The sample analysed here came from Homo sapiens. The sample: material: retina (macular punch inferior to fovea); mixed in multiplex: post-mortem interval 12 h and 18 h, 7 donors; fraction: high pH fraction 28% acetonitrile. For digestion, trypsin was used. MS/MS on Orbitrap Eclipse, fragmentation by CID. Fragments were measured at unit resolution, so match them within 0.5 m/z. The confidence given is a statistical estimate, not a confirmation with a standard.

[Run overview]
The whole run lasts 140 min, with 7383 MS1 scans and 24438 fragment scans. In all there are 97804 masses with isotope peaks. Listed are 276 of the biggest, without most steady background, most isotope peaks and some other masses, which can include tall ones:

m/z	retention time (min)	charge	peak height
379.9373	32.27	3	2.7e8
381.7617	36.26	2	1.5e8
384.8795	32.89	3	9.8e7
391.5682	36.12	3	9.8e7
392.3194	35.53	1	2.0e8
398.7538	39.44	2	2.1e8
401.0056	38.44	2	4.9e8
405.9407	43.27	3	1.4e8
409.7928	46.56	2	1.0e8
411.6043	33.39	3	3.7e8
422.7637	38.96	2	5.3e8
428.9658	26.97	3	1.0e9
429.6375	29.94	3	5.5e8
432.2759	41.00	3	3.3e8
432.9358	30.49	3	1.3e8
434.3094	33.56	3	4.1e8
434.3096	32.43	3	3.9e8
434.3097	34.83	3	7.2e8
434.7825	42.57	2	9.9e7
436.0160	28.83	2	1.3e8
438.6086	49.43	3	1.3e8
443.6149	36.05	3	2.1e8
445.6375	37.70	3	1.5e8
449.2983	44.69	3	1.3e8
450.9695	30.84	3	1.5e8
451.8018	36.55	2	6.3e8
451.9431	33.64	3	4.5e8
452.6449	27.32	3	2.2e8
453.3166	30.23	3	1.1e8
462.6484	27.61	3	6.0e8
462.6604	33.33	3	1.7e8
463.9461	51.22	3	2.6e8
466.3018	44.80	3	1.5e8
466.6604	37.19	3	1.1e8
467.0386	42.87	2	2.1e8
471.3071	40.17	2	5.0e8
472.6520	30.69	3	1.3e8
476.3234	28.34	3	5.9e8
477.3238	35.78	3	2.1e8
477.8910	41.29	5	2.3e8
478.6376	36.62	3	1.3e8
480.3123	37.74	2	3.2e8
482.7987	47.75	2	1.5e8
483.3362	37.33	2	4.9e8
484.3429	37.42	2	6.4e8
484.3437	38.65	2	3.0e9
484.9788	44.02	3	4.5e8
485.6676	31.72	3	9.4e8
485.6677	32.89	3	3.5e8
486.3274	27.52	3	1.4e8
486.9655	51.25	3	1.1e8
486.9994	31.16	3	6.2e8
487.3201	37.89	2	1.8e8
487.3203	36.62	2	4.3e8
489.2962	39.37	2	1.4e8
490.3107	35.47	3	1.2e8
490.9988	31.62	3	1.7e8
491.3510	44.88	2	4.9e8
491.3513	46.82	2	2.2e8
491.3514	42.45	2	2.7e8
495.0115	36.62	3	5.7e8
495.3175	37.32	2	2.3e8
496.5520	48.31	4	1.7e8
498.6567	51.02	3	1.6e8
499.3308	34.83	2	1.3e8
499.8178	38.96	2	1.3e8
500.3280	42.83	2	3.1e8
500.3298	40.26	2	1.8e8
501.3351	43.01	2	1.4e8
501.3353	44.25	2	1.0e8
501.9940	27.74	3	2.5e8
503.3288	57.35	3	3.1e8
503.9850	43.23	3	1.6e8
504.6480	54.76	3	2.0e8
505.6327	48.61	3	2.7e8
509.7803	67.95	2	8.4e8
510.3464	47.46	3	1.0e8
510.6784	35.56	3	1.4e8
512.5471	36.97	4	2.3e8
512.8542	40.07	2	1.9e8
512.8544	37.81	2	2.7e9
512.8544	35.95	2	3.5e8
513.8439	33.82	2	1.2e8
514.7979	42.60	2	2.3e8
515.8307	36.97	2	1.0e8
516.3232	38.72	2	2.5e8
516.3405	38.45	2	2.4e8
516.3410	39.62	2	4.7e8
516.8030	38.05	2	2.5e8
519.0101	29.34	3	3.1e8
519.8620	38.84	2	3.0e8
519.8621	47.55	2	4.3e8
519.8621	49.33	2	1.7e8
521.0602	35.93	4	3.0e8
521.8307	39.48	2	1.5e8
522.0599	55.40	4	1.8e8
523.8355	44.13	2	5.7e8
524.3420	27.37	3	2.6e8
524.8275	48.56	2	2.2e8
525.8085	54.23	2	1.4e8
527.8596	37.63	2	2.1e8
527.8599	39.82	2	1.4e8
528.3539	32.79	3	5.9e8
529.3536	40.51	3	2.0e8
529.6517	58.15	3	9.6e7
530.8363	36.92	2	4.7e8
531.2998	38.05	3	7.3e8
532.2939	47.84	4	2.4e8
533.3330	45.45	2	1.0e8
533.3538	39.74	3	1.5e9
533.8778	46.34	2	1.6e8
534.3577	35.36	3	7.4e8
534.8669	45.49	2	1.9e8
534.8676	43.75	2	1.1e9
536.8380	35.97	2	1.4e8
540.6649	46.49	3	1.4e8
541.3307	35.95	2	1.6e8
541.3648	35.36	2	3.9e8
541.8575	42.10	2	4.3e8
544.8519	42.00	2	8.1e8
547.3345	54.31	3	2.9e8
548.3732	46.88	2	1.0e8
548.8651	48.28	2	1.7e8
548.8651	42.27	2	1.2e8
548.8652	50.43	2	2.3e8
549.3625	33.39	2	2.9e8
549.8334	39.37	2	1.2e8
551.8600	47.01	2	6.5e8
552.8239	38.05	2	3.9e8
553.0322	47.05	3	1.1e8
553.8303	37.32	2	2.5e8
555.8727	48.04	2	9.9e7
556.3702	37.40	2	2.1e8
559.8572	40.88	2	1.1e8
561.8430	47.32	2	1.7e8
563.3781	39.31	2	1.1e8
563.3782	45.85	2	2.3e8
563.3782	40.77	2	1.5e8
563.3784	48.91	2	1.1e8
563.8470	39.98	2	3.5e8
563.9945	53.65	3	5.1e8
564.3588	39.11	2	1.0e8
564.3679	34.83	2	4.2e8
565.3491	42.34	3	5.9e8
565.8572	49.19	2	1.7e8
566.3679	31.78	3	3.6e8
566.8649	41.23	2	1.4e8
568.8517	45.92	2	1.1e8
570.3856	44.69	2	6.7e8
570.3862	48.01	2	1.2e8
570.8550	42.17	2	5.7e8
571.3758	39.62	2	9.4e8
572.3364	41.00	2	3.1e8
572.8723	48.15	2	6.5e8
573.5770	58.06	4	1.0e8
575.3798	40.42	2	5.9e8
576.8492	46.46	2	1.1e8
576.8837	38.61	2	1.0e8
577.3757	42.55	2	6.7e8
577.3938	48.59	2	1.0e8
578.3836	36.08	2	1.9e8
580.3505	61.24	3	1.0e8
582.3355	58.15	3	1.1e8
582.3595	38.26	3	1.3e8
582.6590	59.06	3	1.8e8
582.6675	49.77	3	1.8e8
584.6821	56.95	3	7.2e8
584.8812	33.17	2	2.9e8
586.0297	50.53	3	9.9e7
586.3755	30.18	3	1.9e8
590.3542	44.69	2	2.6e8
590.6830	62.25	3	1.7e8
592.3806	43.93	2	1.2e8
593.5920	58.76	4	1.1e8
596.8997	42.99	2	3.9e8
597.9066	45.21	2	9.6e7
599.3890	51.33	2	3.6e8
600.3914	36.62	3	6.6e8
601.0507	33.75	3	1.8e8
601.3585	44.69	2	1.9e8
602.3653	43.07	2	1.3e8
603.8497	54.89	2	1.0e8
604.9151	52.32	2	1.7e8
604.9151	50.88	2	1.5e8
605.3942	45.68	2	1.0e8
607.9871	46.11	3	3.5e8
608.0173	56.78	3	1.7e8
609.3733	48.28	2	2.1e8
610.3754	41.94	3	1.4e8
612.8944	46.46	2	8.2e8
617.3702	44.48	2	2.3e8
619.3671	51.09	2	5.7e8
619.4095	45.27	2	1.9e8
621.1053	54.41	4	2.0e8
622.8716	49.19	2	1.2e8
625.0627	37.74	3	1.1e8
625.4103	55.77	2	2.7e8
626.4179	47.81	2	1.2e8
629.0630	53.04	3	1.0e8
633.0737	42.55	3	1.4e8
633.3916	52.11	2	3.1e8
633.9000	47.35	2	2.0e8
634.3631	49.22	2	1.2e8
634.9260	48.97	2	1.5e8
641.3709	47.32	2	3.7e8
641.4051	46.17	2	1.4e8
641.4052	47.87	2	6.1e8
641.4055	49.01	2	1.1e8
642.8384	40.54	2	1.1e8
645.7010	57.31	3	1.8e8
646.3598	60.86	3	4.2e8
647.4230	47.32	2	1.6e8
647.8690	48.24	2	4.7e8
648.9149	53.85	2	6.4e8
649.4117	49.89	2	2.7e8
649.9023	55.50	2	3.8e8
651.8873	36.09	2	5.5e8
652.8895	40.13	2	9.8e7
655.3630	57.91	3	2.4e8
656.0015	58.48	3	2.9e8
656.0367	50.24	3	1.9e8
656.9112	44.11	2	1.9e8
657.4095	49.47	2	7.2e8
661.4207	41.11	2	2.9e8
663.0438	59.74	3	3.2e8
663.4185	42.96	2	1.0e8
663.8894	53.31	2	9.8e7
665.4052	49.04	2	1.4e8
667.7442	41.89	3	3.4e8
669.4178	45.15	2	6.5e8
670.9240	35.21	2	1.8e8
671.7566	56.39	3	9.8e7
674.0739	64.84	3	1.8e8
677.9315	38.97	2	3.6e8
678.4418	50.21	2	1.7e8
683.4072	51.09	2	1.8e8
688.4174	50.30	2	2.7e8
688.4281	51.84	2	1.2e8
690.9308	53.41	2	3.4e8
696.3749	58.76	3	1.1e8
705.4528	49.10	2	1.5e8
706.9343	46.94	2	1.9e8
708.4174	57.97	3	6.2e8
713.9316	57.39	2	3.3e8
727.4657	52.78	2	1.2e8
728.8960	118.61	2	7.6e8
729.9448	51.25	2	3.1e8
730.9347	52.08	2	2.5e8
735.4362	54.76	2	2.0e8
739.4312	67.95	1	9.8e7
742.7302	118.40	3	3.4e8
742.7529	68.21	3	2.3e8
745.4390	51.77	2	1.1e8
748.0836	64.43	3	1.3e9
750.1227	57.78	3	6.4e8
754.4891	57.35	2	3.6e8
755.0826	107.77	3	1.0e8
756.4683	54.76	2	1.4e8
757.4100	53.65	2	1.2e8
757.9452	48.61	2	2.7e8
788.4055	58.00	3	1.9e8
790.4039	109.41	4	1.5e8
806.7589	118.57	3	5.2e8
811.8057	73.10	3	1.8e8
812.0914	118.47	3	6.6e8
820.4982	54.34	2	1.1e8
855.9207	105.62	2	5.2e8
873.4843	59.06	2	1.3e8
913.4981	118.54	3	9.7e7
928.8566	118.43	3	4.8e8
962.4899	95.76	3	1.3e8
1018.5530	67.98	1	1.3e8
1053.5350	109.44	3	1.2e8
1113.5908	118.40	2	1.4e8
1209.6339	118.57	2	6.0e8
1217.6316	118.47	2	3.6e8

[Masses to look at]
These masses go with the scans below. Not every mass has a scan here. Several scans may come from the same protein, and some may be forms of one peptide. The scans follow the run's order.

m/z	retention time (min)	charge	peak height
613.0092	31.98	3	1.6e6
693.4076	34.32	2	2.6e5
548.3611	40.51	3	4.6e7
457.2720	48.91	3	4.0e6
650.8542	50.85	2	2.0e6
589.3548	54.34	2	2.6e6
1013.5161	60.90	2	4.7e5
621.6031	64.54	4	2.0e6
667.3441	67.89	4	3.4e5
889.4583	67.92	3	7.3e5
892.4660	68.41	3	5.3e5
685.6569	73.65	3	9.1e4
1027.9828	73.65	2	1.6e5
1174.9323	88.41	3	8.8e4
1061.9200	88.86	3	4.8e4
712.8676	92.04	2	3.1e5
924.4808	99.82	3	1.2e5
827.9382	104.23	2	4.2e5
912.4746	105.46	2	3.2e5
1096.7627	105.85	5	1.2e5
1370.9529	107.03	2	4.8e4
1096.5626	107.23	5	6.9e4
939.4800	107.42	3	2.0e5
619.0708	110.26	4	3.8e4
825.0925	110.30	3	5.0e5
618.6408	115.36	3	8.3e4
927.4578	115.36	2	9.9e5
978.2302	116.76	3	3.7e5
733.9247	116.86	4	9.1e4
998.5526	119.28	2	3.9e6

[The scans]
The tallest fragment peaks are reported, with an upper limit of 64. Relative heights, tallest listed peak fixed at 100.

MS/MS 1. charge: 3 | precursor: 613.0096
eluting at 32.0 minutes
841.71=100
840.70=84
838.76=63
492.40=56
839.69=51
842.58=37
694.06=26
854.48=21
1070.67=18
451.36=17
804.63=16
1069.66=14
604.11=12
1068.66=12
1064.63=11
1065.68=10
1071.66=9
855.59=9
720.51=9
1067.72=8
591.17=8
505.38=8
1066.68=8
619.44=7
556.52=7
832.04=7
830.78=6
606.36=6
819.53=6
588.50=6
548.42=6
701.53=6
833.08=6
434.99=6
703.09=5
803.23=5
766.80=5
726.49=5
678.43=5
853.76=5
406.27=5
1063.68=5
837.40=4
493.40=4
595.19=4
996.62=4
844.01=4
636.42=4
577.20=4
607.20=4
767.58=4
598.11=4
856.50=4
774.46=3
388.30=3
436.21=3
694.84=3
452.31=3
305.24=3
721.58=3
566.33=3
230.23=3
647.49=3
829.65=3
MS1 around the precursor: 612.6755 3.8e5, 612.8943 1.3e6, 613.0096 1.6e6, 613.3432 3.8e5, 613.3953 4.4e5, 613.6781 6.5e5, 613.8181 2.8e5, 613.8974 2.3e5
Interpretation: (+304.21)-MK(+304.21)DQC(+57.02)DK(+304.21)
Estimated confidence: firm
Protein: Clusterin (CLU, P10909)
Peak identities:
y1	451.36
y1 M+1	452.31
b3++	492.40
b4++	556.52
y2	566.33
b5++	636.42
b6++	694.06
y6++	701.53
y3	726.49
a2	840.70
y4	854.48
y4 M+1	855.59

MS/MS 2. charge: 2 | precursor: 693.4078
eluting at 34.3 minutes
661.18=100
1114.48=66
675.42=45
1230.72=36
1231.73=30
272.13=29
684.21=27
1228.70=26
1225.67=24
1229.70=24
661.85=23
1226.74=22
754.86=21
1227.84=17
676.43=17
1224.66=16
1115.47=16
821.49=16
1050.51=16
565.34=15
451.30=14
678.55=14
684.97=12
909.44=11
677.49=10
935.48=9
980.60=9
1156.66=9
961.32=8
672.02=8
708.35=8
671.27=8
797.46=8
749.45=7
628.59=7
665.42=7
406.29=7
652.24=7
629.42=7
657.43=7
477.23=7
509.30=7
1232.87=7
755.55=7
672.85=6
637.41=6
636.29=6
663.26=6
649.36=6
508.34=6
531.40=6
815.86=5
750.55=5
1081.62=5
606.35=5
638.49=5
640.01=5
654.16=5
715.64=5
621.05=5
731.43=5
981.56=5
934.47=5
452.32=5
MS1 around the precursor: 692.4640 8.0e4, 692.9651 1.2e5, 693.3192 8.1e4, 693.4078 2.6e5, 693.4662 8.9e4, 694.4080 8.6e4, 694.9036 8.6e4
Interpretation: (+304.21)-TAC(+57.02)AINK(+304.21)
Estimated confidence: firm
Protein: Protein FAM98B (FAM98B, Q52LJ0) (or a close relative)
Peak identities:
b1	406.29
y1	451.30
y1 M+1	452.32
b2	477.23
y2	565.34
b3	637.41
y3	678.55
precursor-H2O++	684.21
b4	708.35
y4-H2O	731.43
y4	749.45
b5	821.49
y5	909.44
b6	935.48
y6	980.60
y6 M+1	981.56

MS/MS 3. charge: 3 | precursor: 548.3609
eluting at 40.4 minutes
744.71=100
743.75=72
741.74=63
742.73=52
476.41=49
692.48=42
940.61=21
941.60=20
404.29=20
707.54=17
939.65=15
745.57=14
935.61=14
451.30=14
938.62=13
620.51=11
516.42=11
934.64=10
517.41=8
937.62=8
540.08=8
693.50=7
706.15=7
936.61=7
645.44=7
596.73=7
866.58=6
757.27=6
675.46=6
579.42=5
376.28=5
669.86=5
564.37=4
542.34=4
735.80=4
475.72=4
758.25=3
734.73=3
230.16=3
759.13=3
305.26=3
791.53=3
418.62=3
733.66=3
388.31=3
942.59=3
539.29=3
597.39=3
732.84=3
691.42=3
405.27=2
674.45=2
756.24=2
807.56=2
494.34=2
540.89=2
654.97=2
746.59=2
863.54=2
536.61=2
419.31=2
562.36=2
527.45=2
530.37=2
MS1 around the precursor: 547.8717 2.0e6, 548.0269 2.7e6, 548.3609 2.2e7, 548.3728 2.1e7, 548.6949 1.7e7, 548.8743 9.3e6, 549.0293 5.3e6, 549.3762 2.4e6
Interpretation: (+304.21)-VK(+304.21)EGGLK(+304.21)
Estimated confidence: tentative
Protein: DNA mismatch repair protein Mlh1 (MLH1, P40692) (or a close relative), if the peptide is right
Peak identities:
a1	376.28
b1 or y5++	404.29
y1	451.30
y2	564.37
y6++	620.51
y5	807.56
a3	937.62

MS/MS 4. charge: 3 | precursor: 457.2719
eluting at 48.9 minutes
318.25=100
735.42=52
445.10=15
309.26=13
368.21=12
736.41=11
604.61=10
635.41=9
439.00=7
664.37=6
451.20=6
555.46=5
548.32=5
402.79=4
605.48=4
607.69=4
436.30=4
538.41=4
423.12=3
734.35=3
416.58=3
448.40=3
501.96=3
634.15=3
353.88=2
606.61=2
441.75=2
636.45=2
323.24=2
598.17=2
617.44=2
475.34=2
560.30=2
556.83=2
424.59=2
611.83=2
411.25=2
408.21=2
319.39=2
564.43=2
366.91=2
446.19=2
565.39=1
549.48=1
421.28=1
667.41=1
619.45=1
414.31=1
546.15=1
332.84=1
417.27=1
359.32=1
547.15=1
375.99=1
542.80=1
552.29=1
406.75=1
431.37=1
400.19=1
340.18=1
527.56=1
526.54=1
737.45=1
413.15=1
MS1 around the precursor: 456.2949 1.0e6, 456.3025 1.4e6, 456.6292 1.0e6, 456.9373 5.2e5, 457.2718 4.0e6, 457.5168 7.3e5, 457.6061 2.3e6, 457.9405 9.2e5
Interpretation: (+304.21)-MDLAPSK(+304.21)
Estimated confidence: fair
Protein: Microtubule-associated protein 4 (MAP4, P27816), if the peptide is right
Peak identities:
y3++	318.25
y4++	353.88
b4++	368.21
b1	436.30
y2	538.41
y3	635.41
y3 M+1	636.45
b3	664.37
b4	735.42
b4 M+1	736.41

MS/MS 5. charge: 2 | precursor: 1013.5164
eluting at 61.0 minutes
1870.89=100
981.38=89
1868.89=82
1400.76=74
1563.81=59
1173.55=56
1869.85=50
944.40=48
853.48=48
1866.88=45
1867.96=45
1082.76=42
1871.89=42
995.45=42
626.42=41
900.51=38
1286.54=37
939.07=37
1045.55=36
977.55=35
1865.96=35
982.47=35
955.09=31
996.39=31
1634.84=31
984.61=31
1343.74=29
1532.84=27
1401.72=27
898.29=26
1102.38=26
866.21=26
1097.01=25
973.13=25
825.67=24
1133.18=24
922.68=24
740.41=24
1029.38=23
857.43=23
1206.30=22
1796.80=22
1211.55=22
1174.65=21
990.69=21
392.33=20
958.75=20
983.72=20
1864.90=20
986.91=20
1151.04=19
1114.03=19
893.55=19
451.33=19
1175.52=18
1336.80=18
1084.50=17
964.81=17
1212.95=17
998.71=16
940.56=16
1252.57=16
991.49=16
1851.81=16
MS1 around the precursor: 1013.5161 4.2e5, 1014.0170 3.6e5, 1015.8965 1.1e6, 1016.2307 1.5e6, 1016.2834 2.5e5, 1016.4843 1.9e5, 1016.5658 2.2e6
Interpretation: (+304.21)-SAYGGLQTSSYLMSTR
Estimated confidence: firm
Protein: Neurofilament light polypeptide (NEFL, P07196)
Peak identities:
b1	392.33
b3	626.42
b5	740.41
b6	853.48
y7	857.43
y8	944.40
y9	1045.55
b8	1082.76
y10	1173.55
y10 M+1	1174.65
y11	1286.54
y12	1343.74
y13	1400.76
b12	1532.84
y14	1563.81
y15	1634.84

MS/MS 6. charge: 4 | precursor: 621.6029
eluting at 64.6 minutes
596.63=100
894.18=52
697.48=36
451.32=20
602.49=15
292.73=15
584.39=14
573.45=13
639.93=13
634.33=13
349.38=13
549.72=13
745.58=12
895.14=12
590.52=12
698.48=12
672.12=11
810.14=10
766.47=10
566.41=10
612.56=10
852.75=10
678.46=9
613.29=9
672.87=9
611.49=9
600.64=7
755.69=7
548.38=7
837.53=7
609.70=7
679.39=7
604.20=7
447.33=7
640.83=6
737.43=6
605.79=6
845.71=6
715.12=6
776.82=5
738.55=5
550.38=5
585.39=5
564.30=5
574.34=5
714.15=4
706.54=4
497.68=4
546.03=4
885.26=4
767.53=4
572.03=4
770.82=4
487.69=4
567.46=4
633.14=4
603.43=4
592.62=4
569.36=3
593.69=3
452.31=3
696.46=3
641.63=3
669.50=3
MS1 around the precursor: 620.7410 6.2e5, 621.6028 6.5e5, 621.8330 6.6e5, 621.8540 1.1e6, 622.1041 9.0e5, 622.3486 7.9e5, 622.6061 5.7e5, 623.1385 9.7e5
Interpretation: (+304.21)-AAHLPAEFTPAVHASLDK(+304.21)
Estimated confidence: firm
Protein: Hemoglobin subunit alpha (HBA1, P69905) (or a close relative)
Peak identities:
b3++	292.73
b4++	349.38
b2	447.33
y1	451.32
y1 M+1	452.31
y2-H2O	548.38
b13+++	549.72
y2	566.41
y2 M+1	567.46
b3	584.39
b3 M+1	585.39
y14+++	596.63
b15+++	602.49
y9-H2O++	612.56
y15+++ or b16-H2O+++	634.33
y10++	672.12
b17+++	678.46
b4	697.48
b4 M+1	698.48
y11++	745.58
y4	766.47
y4 M+1	767.53
y12++	810.14
y14++	894.18

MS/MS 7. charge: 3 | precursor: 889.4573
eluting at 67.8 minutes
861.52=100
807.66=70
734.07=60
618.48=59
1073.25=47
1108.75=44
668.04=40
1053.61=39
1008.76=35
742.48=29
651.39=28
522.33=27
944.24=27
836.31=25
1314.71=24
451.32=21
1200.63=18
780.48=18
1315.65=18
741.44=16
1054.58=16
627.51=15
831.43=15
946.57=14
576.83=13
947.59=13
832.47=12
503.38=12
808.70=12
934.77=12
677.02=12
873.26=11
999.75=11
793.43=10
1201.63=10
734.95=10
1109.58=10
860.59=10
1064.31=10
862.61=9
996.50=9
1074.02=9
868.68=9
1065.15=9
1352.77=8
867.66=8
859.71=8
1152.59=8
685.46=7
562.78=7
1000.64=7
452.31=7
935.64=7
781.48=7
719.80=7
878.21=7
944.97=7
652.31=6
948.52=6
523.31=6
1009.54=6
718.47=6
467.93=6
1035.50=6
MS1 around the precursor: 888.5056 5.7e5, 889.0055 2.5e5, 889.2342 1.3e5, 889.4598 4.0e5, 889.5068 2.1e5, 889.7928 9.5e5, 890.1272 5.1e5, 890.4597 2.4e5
Interpretation: (+304.21)-LYHSEAFTVNFGDTEEAK(+304.21)
Estimated confidence: firm
Protein: Alpha-1-antitrypsin (SERPINA1, P01009)
Peak identities:
y1	451.32
y1 M+1	452.31
b5++	467.93
b6++	503.38
y2	522.33
y2 M+1	523.31
b7++	576.83
b8++	627.51
y3	651.39
y3 M+1	652.31
b9-H2O++	668.04
b9++	677.02
b3	718.47
b10++	734.07
y4	780.48
y4 M+1	781.48
b11++	807.66
y12++	831.43
b12++	836.31
b14++	944.24
y6	996.50
b15-H2O++	999.75
b15++	1008.76
y7-H2O	1035.50
y7	1053.61
y7 M+1	1054.58
b16++	1073.25
b17++	1108.75
b7	1152.59
y8	1200.63
y8 M+1	1201.63
y9	1314.71
y9 M+1	1315.65
b9	1352.77

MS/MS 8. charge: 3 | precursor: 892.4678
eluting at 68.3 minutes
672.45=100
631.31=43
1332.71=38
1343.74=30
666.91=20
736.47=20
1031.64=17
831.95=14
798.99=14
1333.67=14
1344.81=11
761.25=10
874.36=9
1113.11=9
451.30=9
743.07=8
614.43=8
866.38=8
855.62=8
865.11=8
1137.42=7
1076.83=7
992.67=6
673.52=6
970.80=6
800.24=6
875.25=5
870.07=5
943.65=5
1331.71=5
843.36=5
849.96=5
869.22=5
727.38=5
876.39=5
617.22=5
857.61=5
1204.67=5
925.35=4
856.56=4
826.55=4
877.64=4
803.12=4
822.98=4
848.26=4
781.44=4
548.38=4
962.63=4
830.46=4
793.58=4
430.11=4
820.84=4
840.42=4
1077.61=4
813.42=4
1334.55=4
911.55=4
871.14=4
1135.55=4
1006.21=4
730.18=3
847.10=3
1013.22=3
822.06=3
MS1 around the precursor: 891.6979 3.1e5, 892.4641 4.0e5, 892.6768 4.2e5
Interpretation: (+304.21)-ATQMPEGGQGAPPMYQLYK(+304.21)
Estimated confidence: firm
Protein: DNA-dependent protein kinase catalytic subunit (PRKDC, P78527)
Peak identities:
y1	451.30
y2	614.43
b10++	631.31
b11++	666.91
y8++	672.45
b4 or y10++	736.47
y4	855.62
y4 M+1	856.56
y13++	857.61
b6	962.63
b17++	1031.64
b18++	1113.11
b9	1204.67
b11	1332.71
b11 M+1	1333.67
y8	1343.74
y8 M+1	1344.81

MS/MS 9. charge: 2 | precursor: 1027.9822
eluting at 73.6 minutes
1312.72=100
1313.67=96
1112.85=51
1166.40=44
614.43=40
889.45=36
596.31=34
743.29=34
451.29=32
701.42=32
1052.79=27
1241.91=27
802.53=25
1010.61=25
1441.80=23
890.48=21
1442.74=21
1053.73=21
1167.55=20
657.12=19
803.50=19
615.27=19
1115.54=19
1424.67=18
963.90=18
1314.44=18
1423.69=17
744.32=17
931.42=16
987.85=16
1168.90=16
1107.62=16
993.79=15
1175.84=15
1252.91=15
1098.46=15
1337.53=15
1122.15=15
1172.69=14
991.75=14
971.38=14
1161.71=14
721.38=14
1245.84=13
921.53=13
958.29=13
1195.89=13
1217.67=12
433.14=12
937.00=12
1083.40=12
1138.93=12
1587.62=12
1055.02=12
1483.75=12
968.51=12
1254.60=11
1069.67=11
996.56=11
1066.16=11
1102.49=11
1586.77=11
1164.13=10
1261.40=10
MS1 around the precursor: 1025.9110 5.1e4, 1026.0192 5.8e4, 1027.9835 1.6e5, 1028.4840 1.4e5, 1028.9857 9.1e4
Interpretation: (+42.01)-SSFSYEPYYSTSYK(+304.21)
Estimated confidence: firm
Protein: Neurofilament light polypeptide (NEFL, P07196)
Peak identities:
b4-H2O	433.14
y1 or b4	451.29
b5-H2O or y2-H2O	596.31
y2 or b5	614.43
y8++	657.12
y3	701.42
y9++	721.38
b6	743.29
b6 M+1	744.32
y4	802.53
y5	889.45
y5 M+1	890.48
y6	1052.79
y6 M+1	1053.73
b9	1166.40
b9 M+1	1167.55
y8	1312.72
y8 M+1	1313.67
b12-H2O or y9-H2O	1423.69
y9	1441.80
y9 M+1	1442.74
b13-H2O or y10-H2O	1586.77

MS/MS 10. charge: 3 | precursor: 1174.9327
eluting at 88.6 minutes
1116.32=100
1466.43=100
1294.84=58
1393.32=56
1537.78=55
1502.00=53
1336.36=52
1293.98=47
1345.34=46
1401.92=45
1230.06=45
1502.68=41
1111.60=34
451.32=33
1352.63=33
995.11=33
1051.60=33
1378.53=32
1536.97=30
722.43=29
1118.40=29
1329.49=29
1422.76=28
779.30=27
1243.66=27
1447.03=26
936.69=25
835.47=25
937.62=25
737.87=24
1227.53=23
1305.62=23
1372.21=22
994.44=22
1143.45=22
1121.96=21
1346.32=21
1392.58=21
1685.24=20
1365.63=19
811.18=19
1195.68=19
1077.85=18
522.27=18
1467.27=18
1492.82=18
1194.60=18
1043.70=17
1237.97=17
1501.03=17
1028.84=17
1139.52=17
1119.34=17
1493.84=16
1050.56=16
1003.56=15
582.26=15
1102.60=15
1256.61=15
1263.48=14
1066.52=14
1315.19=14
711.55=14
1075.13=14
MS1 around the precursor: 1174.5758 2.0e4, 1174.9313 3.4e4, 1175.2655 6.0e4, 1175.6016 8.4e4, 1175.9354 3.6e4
Interpretation: (+304.21)-SFPSYYTSHVQEEQIEVEETIEAAK(+304.21)
Estimated confidence: firm
Protein: Neurofilament light polypeptide (NEFL, P07196)
Peak identities:
y1	451.32
y2	522.27
y4	722.43
y5	835.47
y6	936.69
b14++	994.44
y16++	1075.13
y17++	1143.45
y8	1194.60
b18++	1230.06
y19++	1237.97
b19++ or y9	1293.98
y10	1422.76
b23++	1501.03
b24++	1536.97

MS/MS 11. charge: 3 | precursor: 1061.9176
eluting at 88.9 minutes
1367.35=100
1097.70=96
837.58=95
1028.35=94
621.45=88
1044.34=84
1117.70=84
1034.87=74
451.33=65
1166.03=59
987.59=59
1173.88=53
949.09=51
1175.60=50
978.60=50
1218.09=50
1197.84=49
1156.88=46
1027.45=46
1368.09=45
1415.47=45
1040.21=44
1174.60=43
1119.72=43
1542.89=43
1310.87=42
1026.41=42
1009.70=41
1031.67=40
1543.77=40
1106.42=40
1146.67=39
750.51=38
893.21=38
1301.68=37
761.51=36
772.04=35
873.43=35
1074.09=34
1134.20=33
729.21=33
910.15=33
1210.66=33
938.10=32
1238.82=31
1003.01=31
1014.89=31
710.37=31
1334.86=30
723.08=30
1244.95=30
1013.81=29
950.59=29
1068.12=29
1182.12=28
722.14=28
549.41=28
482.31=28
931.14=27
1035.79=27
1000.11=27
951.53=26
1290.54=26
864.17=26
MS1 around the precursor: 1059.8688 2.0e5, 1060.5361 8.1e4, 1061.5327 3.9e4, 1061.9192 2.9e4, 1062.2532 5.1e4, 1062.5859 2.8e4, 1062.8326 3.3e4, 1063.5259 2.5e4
Interpretation: (+304.21)-TLNQPDSQLQLTTGN(+0.98)GLFLSEGLK(+304.21)
Estimated confidence: tentative
Alternatives: (+304.21)-TLNQPDSQLQ(+0.98)LTTGNGLFLSEGLK(+304.21) - speculative
Same sequence; the site is what is uncertain.
Protein: Alpha-1-antitrypsin (SERPINA1, P01009), if the peptide is right
Peak identities (first sequence):
y1	451.33
y7++	549.41
y3	621.45
y4	750.51
b4	761.51
y5	837.58
b13-H2O++	864.17
b13++	873.43
y6	950.59
b16++	987.59
b17++	1044.34
y7	1097.70
y18++	1106.42
b18++	1117.70
b19++	1174.60
y8	1210.66
b20++	1218.09
b9 or b22-H2O++	1301.68
b22++	1310.87
b23++	1367.35
b11	1542.89
b11 M+1	1543.77

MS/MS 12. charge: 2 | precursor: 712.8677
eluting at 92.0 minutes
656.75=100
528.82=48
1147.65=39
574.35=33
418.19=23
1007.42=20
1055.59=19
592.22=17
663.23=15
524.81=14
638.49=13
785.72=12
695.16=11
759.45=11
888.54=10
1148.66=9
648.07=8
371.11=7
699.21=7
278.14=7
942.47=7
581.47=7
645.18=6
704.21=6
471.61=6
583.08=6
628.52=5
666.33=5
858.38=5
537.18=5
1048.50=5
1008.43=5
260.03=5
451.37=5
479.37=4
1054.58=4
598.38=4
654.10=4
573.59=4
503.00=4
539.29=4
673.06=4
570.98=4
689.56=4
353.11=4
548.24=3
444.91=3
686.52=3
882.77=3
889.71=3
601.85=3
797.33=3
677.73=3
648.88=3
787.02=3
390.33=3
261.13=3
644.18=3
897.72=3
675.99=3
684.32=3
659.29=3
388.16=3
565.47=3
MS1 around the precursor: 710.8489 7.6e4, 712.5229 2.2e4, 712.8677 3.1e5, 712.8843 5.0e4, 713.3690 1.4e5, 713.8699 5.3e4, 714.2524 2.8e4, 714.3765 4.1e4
Interpretation: (+304.21)-LPLMEC(+57.02)VQM
Estimated confidence: firm
Protein: ATP-dependent 6-phosphofructokinase, platelet type (PFKP, Q01813) (or a close relative)
Peak identities:
y2	278.14
a1	390.33
b1	418.19
y4	537.18
b3	628.52
y5	666.33
b4	759.45
y6	797.33
b5	888.54
b5 M+1	889.71
y8	1007.42
y8 M+1	1008.43
b6	1048.50
b7	1147.65
b7 M+1	1148.66

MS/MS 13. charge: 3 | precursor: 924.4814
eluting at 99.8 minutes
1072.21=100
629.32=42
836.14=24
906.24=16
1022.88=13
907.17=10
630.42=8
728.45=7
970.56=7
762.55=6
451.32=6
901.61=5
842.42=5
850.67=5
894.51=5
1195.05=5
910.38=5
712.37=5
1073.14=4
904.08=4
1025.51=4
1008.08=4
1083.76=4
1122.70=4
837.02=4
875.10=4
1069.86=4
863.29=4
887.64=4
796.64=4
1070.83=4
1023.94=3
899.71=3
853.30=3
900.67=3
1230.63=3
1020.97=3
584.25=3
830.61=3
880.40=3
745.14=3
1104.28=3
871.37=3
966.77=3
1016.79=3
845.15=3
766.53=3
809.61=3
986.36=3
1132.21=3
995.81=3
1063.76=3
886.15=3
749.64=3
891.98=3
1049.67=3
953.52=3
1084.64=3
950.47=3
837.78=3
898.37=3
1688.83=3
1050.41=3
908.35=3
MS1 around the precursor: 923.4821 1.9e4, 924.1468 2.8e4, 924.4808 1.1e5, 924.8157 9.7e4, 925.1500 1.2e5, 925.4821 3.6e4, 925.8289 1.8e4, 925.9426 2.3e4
Interpretation: (+304.21)-PYFPIPEEYTFIQNVPLEDR
Estimated confidence: good
Protein: Heterogeneous nuclear ribonucleoprotein U (HNRNPU, Q00839)
Peak identities:
y5	629.32
y5 M+1	630.42
b3	712.37
y6	728.45
b4	809.61
b11-H2O++	836.14
y7	842.42
b11++	845.15
b12++	901.61
y8-NH3	953.52
y8	970.56
b14++	1022.88
b15++	1072.21
y18++	1104.28
y10	1230.63
b11	1688.83

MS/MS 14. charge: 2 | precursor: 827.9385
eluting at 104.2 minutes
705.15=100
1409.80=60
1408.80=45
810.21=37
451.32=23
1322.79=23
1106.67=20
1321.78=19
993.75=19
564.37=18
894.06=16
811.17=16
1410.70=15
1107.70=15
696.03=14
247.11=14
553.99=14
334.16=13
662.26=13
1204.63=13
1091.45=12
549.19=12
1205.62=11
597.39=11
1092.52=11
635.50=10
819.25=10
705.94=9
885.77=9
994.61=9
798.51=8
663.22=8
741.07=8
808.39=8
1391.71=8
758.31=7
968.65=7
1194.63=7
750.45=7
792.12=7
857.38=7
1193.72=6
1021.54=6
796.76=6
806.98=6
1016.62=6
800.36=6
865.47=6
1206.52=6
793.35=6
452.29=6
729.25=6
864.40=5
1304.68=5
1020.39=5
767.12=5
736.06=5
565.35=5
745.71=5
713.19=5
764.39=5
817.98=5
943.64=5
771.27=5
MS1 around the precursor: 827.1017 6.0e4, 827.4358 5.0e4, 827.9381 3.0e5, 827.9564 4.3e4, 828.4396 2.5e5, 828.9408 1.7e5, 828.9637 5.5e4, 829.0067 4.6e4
Interpretation: (+304.21)-FLDALELSQSPM
Estimated confidence: firm
Protein: DNA-dependent protein kinase catalytic subunit (PRKDC, P78527)
Peak identities:
y2	247.11
y3	334.16
b1	452.29
y5	549.19
b2	565.35
y6	662.26
precursor-H2O++	819.25
b5	864.40
b7	1106.67
b7 M+1	1107.70
b8	1193.72
b9-NH3	1304.68
b9	1321.78
b10-NH3	1391.71
b10	1408.80

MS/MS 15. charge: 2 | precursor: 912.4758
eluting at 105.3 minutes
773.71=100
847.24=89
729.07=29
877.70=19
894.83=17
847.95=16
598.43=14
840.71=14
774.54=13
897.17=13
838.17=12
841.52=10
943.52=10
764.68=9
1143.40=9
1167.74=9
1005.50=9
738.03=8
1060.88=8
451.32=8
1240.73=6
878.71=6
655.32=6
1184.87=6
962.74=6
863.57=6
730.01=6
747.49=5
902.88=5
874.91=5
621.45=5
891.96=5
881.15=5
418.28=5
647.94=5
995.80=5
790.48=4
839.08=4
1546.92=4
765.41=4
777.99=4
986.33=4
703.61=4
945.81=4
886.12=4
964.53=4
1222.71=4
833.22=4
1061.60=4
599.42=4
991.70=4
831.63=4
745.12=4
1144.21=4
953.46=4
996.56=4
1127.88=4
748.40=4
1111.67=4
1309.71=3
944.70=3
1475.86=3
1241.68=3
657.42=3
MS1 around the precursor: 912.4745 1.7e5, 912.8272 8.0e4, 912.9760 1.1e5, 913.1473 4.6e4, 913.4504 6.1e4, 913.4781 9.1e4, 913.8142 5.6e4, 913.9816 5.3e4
Interpretation: (+304.21)-LSASSLTM(+15.99)ESFAFL
Estimated confidence: fair
Protein: Heterogeneous nuclear ribonucleoprotein U (HNRNPU, Q00839), if the peptide is right
Peak identities:
b1	418.28
b6	863.57
y8-H2O	943.52
y8-H2O M+1	944.70
b7	964.53
b8	1111.67
y10-H2O	1143.40
y10-H2O M+1	1144.21
b9-H2O	1222.71
b9	1240.73
b9 M+1	1241.68
b10-H2O	1309.71

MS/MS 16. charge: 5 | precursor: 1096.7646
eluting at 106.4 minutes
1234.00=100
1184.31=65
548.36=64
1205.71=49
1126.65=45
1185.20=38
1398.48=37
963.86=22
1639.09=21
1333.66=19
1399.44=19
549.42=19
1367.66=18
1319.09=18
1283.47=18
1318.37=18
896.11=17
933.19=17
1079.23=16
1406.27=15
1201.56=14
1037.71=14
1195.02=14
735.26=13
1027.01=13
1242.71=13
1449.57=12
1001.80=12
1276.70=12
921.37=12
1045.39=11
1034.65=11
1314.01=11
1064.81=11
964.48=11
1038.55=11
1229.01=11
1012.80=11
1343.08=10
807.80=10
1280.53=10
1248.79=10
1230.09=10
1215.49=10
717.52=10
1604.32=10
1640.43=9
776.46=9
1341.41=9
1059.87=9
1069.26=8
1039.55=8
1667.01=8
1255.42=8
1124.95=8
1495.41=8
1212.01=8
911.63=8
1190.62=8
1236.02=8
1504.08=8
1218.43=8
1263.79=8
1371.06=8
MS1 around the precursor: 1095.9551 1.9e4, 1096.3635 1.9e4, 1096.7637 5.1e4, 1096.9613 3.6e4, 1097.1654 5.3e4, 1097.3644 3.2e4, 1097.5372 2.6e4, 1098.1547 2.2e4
Interpretation: (+304.21)-IEVEQALAHPYLEQYYDPSDEPIAEAPFK(+304.21)FDMELDDLPK(+304.21) at M+1
Estimated confidence: tentative
Protein: Mitogen-activated protein kinase 1 (MAPK1, P28482), if the peptide is right
Peak identities:
y2	548.36
y2 M+1	549.42
y4	776.46
b14++	963.86
b15++	1045.39
b16++	1126.65
b17++	1184.31
b20++	1333.66
b30+++	1367.66
b21++	1398.48
b32+++	1449.57

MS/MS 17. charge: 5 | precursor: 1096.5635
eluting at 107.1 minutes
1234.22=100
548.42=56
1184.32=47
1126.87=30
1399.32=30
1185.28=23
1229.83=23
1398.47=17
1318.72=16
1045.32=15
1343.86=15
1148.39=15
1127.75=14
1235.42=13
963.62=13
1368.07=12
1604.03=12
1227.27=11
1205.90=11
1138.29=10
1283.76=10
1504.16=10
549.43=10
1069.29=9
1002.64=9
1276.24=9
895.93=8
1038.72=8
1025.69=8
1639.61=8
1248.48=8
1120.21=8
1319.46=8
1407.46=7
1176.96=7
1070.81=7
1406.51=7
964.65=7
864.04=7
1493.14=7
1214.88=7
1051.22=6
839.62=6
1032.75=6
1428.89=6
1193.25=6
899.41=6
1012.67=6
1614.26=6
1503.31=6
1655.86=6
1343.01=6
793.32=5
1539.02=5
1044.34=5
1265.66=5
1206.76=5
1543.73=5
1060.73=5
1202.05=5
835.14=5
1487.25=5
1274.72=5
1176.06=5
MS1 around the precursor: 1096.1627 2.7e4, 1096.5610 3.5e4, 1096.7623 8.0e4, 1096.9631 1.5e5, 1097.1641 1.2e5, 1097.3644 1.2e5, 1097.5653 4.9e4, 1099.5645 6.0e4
Interpretation: (+304.21)-IEVEQALAHPYLEQYYDPSDEPIAEAPFK(+304.21)FDMELDDLPK(+304.21)
Estimated confidence: good
Protein: Mitogen-activated protein kinase 1 (MAPK1, P28482)
Peak identities:
y2	548.42
y2 M+1	549.43
b12++	835.14
b14++	963.62
b15++	1045.32
b16++	1126.87
b17++	1184.32
b19++	1276.24
b29+++	1318.72
b21++ or y19-H2O++	1398.47
y19++	1407.46
b23++	1503.31
y23++	1614.26

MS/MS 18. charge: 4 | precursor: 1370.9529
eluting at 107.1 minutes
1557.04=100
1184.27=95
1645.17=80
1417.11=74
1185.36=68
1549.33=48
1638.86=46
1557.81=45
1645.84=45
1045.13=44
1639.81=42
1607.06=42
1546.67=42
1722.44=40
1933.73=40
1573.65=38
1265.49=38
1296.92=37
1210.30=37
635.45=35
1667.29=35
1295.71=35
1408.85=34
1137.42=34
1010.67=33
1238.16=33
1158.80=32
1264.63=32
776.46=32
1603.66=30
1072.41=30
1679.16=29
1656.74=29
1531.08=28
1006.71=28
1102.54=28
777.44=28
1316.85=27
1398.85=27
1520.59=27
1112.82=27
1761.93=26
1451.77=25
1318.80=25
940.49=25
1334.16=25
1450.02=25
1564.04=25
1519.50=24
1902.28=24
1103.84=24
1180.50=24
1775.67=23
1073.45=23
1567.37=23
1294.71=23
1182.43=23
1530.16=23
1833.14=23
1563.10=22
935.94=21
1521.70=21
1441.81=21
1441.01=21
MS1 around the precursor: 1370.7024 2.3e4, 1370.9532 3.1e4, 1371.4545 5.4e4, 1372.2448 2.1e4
Interpretation: (+304.21)-IEVEQALAHPYLEQYYDPSDEPIAEAPFK(+304.21)FDMELDDLPK(+304.21) at M+2
Estimated confidence: fair
Protein: Mitogen-activated protein kinase 1 (MAPK1, P28482), if the peptide is right
Peak identities:
y4	776.46
b15++	1045.13
b8	1158.80
b17++	1184.27
y8	1264.63
b9	1295.71
y22++	1557.04
b25++	1603.66
b36+++	1607.06
b26++	1638.86
y37+++	1645.17

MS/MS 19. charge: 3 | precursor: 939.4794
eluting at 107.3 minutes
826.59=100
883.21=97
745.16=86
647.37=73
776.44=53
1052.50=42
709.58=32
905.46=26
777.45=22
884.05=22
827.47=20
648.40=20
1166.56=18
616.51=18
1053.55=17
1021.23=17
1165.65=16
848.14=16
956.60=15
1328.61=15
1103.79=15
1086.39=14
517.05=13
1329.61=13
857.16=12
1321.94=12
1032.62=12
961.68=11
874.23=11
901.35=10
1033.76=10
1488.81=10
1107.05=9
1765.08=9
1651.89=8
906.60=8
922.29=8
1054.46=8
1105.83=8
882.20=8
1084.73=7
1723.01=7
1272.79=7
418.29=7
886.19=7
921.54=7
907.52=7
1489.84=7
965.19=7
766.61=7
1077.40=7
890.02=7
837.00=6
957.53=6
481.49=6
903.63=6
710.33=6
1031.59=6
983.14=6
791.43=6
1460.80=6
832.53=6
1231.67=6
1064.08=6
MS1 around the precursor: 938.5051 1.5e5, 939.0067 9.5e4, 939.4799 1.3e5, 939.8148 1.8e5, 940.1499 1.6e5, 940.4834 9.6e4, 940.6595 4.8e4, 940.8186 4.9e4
Interpretation: (+304.21)-LANMGGLAAGADAAYIFEEPFDIR
Estimated confidence: firm
Protein: ATP-dependent 6-phosphofructokinase, platelet type (PFKP, Q01813)
Peak identities:
b1	418.29
b8++	517.05
b11++	616.51
y5	647.37
y5 M+1	648.40
b13++	709.58
b14++	745.16
y6	776.44
y6 M+1	777.45
b5	791.43
b15++	826.59
b16-H2O++	874.23
b16++	883.21
y7	905.46
y7 M+1	906.60
b17++	956.60
b7	961.68
b18++	1021.23
b8	1032.62
y8	1052.50
y8 M+1	1053.55
b9	1103.79
y9	1165.65
b11	1231.67
b23++	1321.94
y10	1328.61
y10 M+1	1329.61
b14	1488.81
b14 M+1	1489.84
b15	1651.89
b16	1765.08

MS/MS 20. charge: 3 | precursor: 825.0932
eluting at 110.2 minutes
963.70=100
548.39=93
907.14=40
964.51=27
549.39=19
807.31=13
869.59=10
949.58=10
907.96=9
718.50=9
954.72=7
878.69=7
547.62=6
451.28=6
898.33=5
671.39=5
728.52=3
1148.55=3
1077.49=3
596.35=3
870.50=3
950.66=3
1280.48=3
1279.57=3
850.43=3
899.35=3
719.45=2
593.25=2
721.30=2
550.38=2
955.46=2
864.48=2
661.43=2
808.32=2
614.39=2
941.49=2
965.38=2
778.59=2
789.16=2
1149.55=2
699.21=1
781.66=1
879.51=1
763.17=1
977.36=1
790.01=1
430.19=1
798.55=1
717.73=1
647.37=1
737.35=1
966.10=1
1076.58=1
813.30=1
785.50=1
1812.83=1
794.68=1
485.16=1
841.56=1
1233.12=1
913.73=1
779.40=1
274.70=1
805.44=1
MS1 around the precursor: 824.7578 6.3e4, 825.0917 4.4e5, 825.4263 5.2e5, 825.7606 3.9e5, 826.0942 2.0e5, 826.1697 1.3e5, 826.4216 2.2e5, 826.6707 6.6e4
Interpretation: NSEVYQEVQAMFDTLGIPK(+304.21)
Estimated confidence: firm
Protein: Protein FAM98B (FAM98B, Q52LJ0)
Peak identities:
b4	430.19
y1	451.28
y2	548.39
y2 M+1	549.39
b5	593.25
y3	661.43
y4	718.50
y4 M+1	719.45
b6	721.30
b7	850.43
b15-H2O++	869.59
b15++	878.69
b16++	907.14
b8	949.58
b8 M+1	950.66
b17++	963.70
b9	1077.49
b10	1148.55
b10 M+1	1149.55
b11	1279.57
b11 M+1	1280.48
b16	1812.83

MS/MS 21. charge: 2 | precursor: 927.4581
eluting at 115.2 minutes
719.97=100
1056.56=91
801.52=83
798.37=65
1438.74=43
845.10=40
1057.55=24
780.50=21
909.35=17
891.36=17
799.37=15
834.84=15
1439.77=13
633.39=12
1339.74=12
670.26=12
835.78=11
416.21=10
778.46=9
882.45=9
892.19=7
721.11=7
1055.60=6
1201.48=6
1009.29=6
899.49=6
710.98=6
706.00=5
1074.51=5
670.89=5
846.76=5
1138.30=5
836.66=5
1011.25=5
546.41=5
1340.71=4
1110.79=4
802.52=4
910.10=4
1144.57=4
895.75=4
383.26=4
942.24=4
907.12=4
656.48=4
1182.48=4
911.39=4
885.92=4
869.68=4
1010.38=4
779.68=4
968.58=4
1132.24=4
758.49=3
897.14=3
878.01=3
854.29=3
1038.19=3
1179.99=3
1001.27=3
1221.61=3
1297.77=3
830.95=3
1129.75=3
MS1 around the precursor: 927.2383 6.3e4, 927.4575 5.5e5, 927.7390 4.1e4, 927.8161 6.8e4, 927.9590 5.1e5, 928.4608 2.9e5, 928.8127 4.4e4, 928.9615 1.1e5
Interpretation: (+304.21)-QAEFFEPWVYSF
Estimated confidence: good
Protein: DNA-dependent protein kinase catalytic subunit (PRKDC, P78527)
Peak identities:
y3	416.21
b3	633.39
b4	780.50
y6	798.37
y6 M+1	799.37
a5	899.49
y7-H2O or b5-H2O	909.35
b6	1056.56
b6 M+1	1057.55
y8	1074.51
y9	1221.61
b8	1339.74
b8 M+1	1340.71
b9	1438.74
b9 M+1	1439.77

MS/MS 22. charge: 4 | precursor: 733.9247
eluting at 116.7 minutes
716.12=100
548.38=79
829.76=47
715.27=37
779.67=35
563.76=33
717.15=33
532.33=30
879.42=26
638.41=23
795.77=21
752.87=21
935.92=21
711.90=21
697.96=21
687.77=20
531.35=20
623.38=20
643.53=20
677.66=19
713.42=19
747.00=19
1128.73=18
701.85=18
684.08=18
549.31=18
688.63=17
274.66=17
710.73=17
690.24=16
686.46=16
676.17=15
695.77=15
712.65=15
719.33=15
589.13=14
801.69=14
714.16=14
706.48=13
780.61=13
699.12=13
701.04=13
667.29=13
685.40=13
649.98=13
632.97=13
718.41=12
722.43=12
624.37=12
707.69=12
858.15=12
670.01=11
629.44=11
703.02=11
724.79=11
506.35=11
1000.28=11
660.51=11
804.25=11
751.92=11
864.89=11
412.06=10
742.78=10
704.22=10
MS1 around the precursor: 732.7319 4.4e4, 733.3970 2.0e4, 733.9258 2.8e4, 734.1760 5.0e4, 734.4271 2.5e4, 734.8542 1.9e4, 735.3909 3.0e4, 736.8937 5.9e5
Interpretation: (+304.21)-VLGLQDTITAELVVIEDAAEPK(+304.21)
Estimated confidence: good
Protein: Paralemmin-1 (PALM, O75781)
Peak identities:
y7++	532.33
y2	548.38
y2 M+1	549.31
y8++	589.13
y3	677.66
b4	687.77
y5-H2O	801.69
b13++	829.76
b14++	879.42
b15++	935.92
b16++	1000.28
b19++	1128.73

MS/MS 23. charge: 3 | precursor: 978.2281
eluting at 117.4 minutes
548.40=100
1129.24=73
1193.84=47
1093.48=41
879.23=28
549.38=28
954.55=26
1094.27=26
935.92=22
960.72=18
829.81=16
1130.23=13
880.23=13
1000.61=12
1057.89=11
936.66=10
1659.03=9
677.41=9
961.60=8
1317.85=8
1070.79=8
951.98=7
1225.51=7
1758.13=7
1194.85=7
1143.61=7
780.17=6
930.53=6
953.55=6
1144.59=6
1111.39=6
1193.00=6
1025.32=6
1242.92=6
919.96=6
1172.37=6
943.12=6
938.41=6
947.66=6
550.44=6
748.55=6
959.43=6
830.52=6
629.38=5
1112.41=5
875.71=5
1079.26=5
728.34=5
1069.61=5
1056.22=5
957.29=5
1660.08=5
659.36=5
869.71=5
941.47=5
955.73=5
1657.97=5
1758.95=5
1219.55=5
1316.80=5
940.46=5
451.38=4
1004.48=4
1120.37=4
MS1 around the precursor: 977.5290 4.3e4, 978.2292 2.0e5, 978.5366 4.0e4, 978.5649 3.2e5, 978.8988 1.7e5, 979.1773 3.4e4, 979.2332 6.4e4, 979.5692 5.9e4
Same neutral mass as scan 22, at another charge. Recurring here: that scan's b13++, b14++, b15++, y2 and y3.
Interpretation: (+304.21)-VLGLQDTITAELVVIEDAAEPK(+304.21)
Estimated confidence: good
Protein: Paralemmin-1 (PALM, O75781)
Peak identities:
y1	451.38
y2	548.40
y2 M+1	549.38
y3	677.41
y4	748.55
b12++	780.17
b13++	829.81
b14++	879.23
b6	930.53
b15++	935.92
b17++	1057.89
b18++	1093.48
b10	1316.80
b13	1657.97

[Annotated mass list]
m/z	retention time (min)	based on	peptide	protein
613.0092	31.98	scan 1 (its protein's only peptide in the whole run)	(+304.21)-MK(+304.21)DQC(+57.02)DK(+304.21)	CLU (rests on one peptide)
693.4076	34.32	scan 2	(+304.21)-TAC(+57.02)AINK(+304.21)	FAM98B (or a close relative)
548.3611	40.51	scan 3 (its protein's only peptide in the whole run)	(+304.21)-VK(+304.21)EGGLK(+304.21) (uncertain)	MLH1 (or a close relative), if the peptide is right (rests on one peptide)
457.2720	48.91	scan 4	(+304.21)-MDLAPSK(+304.21) (uncertain)	MAP4, if the peptide is right
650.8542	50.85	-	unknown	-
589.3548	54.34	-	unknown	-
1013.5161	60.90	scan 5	(+304.21)-SAYGGLQTSSYLMSTR	NEFL
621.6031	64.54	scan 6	(+304.21)-AAHLPAEFTPAVHASLDK(+304.21)	HBA1 (or a close relative)
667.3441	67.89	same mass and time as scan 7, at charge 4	(+304.21)-LYHSEAFTVNFGDTEEAK(+304.21)	SERPINA1
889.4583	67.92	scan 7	(+304.21)-LYHSEAFTVNFGDTEEAK(+304.21)	SERPINA1
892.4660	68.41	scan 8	(+304.21)-ATQMPEGGQGAPPMYQLYK(+304.21)	PRKDC
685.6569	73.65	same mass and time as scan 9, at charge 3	(+42.01)-SSFSYEPYYSTSYK(+304.21)	NEFL
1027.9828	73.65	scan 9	(+42.01)-SSFSYEPYYSTSYK(+304.21)	NEFL
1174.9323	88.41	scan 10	(+304.21)-SFPSYYTSHVQEEQIEVEETIEAAK(+304.21)	NEFL
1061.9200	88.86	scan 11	(+304.21)-TLNQPDSQLQLTTGN(+0.98)GLFLSEGLK(+304.21) (uncertain)	SERPINA1, if the peptide is right
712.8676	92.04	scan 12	(+304.21)-LPLMEC(+57.02)VQM	PFKP (or a close relative)
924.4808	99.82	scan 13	(+304.21)-PYFPIPEEYTFIQNVPLEDR	HNRNPU
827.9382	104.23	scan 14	(+304.21)-FLDALELSQSPM	PRKDC
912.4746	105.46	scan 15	(+304.21)-LSASSLTM(+15.99)ESFAFL (uncertain)	HNRNPU, if the peptide is right
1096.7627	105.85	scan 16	(+304.21)-IEVEQALAHPYLEQYYDPSDEPIAEAPFK(+304.21)FDMELDDLPK(+304.21) at M+1 (only a guess)	MAPK1, if the peptide is right
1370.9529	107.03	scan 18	(+304.21)-IEVEQALAHPYLEQYYDPSDEPIAEAPFK(+304.21)FDMELDDLPK(+304.21) at M+2 (uncertain)	MAPK1, if the peptide is right
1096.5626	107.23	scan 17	(+304.21)-IEVEQALAHPYLEQYYDPSDEPIAEAPFK(+304.21)FDMELDDLPK(+304.21)	MAPK1
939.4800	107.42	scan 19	(+304.21)-LANMGGLAAGADAAYIFEEPFDIR	PFKP
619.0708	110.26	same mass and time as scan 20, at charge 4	NSEVYQEVQAMFDTLGIPK(+304.21)	FAM98B
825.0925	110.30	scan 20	NSEVYQEVQAMFDTLGIPK(+304.21)	FAM98B
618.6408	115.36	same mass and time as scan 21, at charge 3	(+304.21)-QAEFFEPWVYSF	PRKDC
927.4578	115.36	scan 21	(+304.21)-QAEFFEPWVYSF	PRKDC
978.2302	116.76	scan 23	(+304.21)-VLGLQDTITAELVVIEDAAEPK(+304.21)	PALM
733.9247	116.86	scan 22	(+304.21)-VLGLQDTITAELVVIEDAAEPK(+304.21)	PALM
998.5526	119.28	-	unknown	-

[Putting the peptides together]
- Scans 2 and 20: 2 peptides of Protein FAM98B (FAM98B, Q52LJ0). These scans cover residues 143-161 and 293-299 of its 433 residues. 1 of the peptides could also come from a close relative.
- Scans 5, 9 and 10: 3 peptides of Neurofilament light polypeptide (NEFL, P07196). These scans cover residues 2-15 and 422-462 of its 543 residues.
- Scans 8, 14 and 21: 3 peptides of DNA-dependent protein kinase catalytic subunit (PRKDC, P78527). These scans cover residues 638-649, 945-963 and 1746-1757 of its 4128 residues.
- Scans 12 and 19: 2 peptides of ATP-dependent 6-phosphofructokinase, platelet type (PFKP, Q01813). These scans cover residues 355-363 and 590-613 of its 784 residues. 1 of the peptides could also come from a close relative.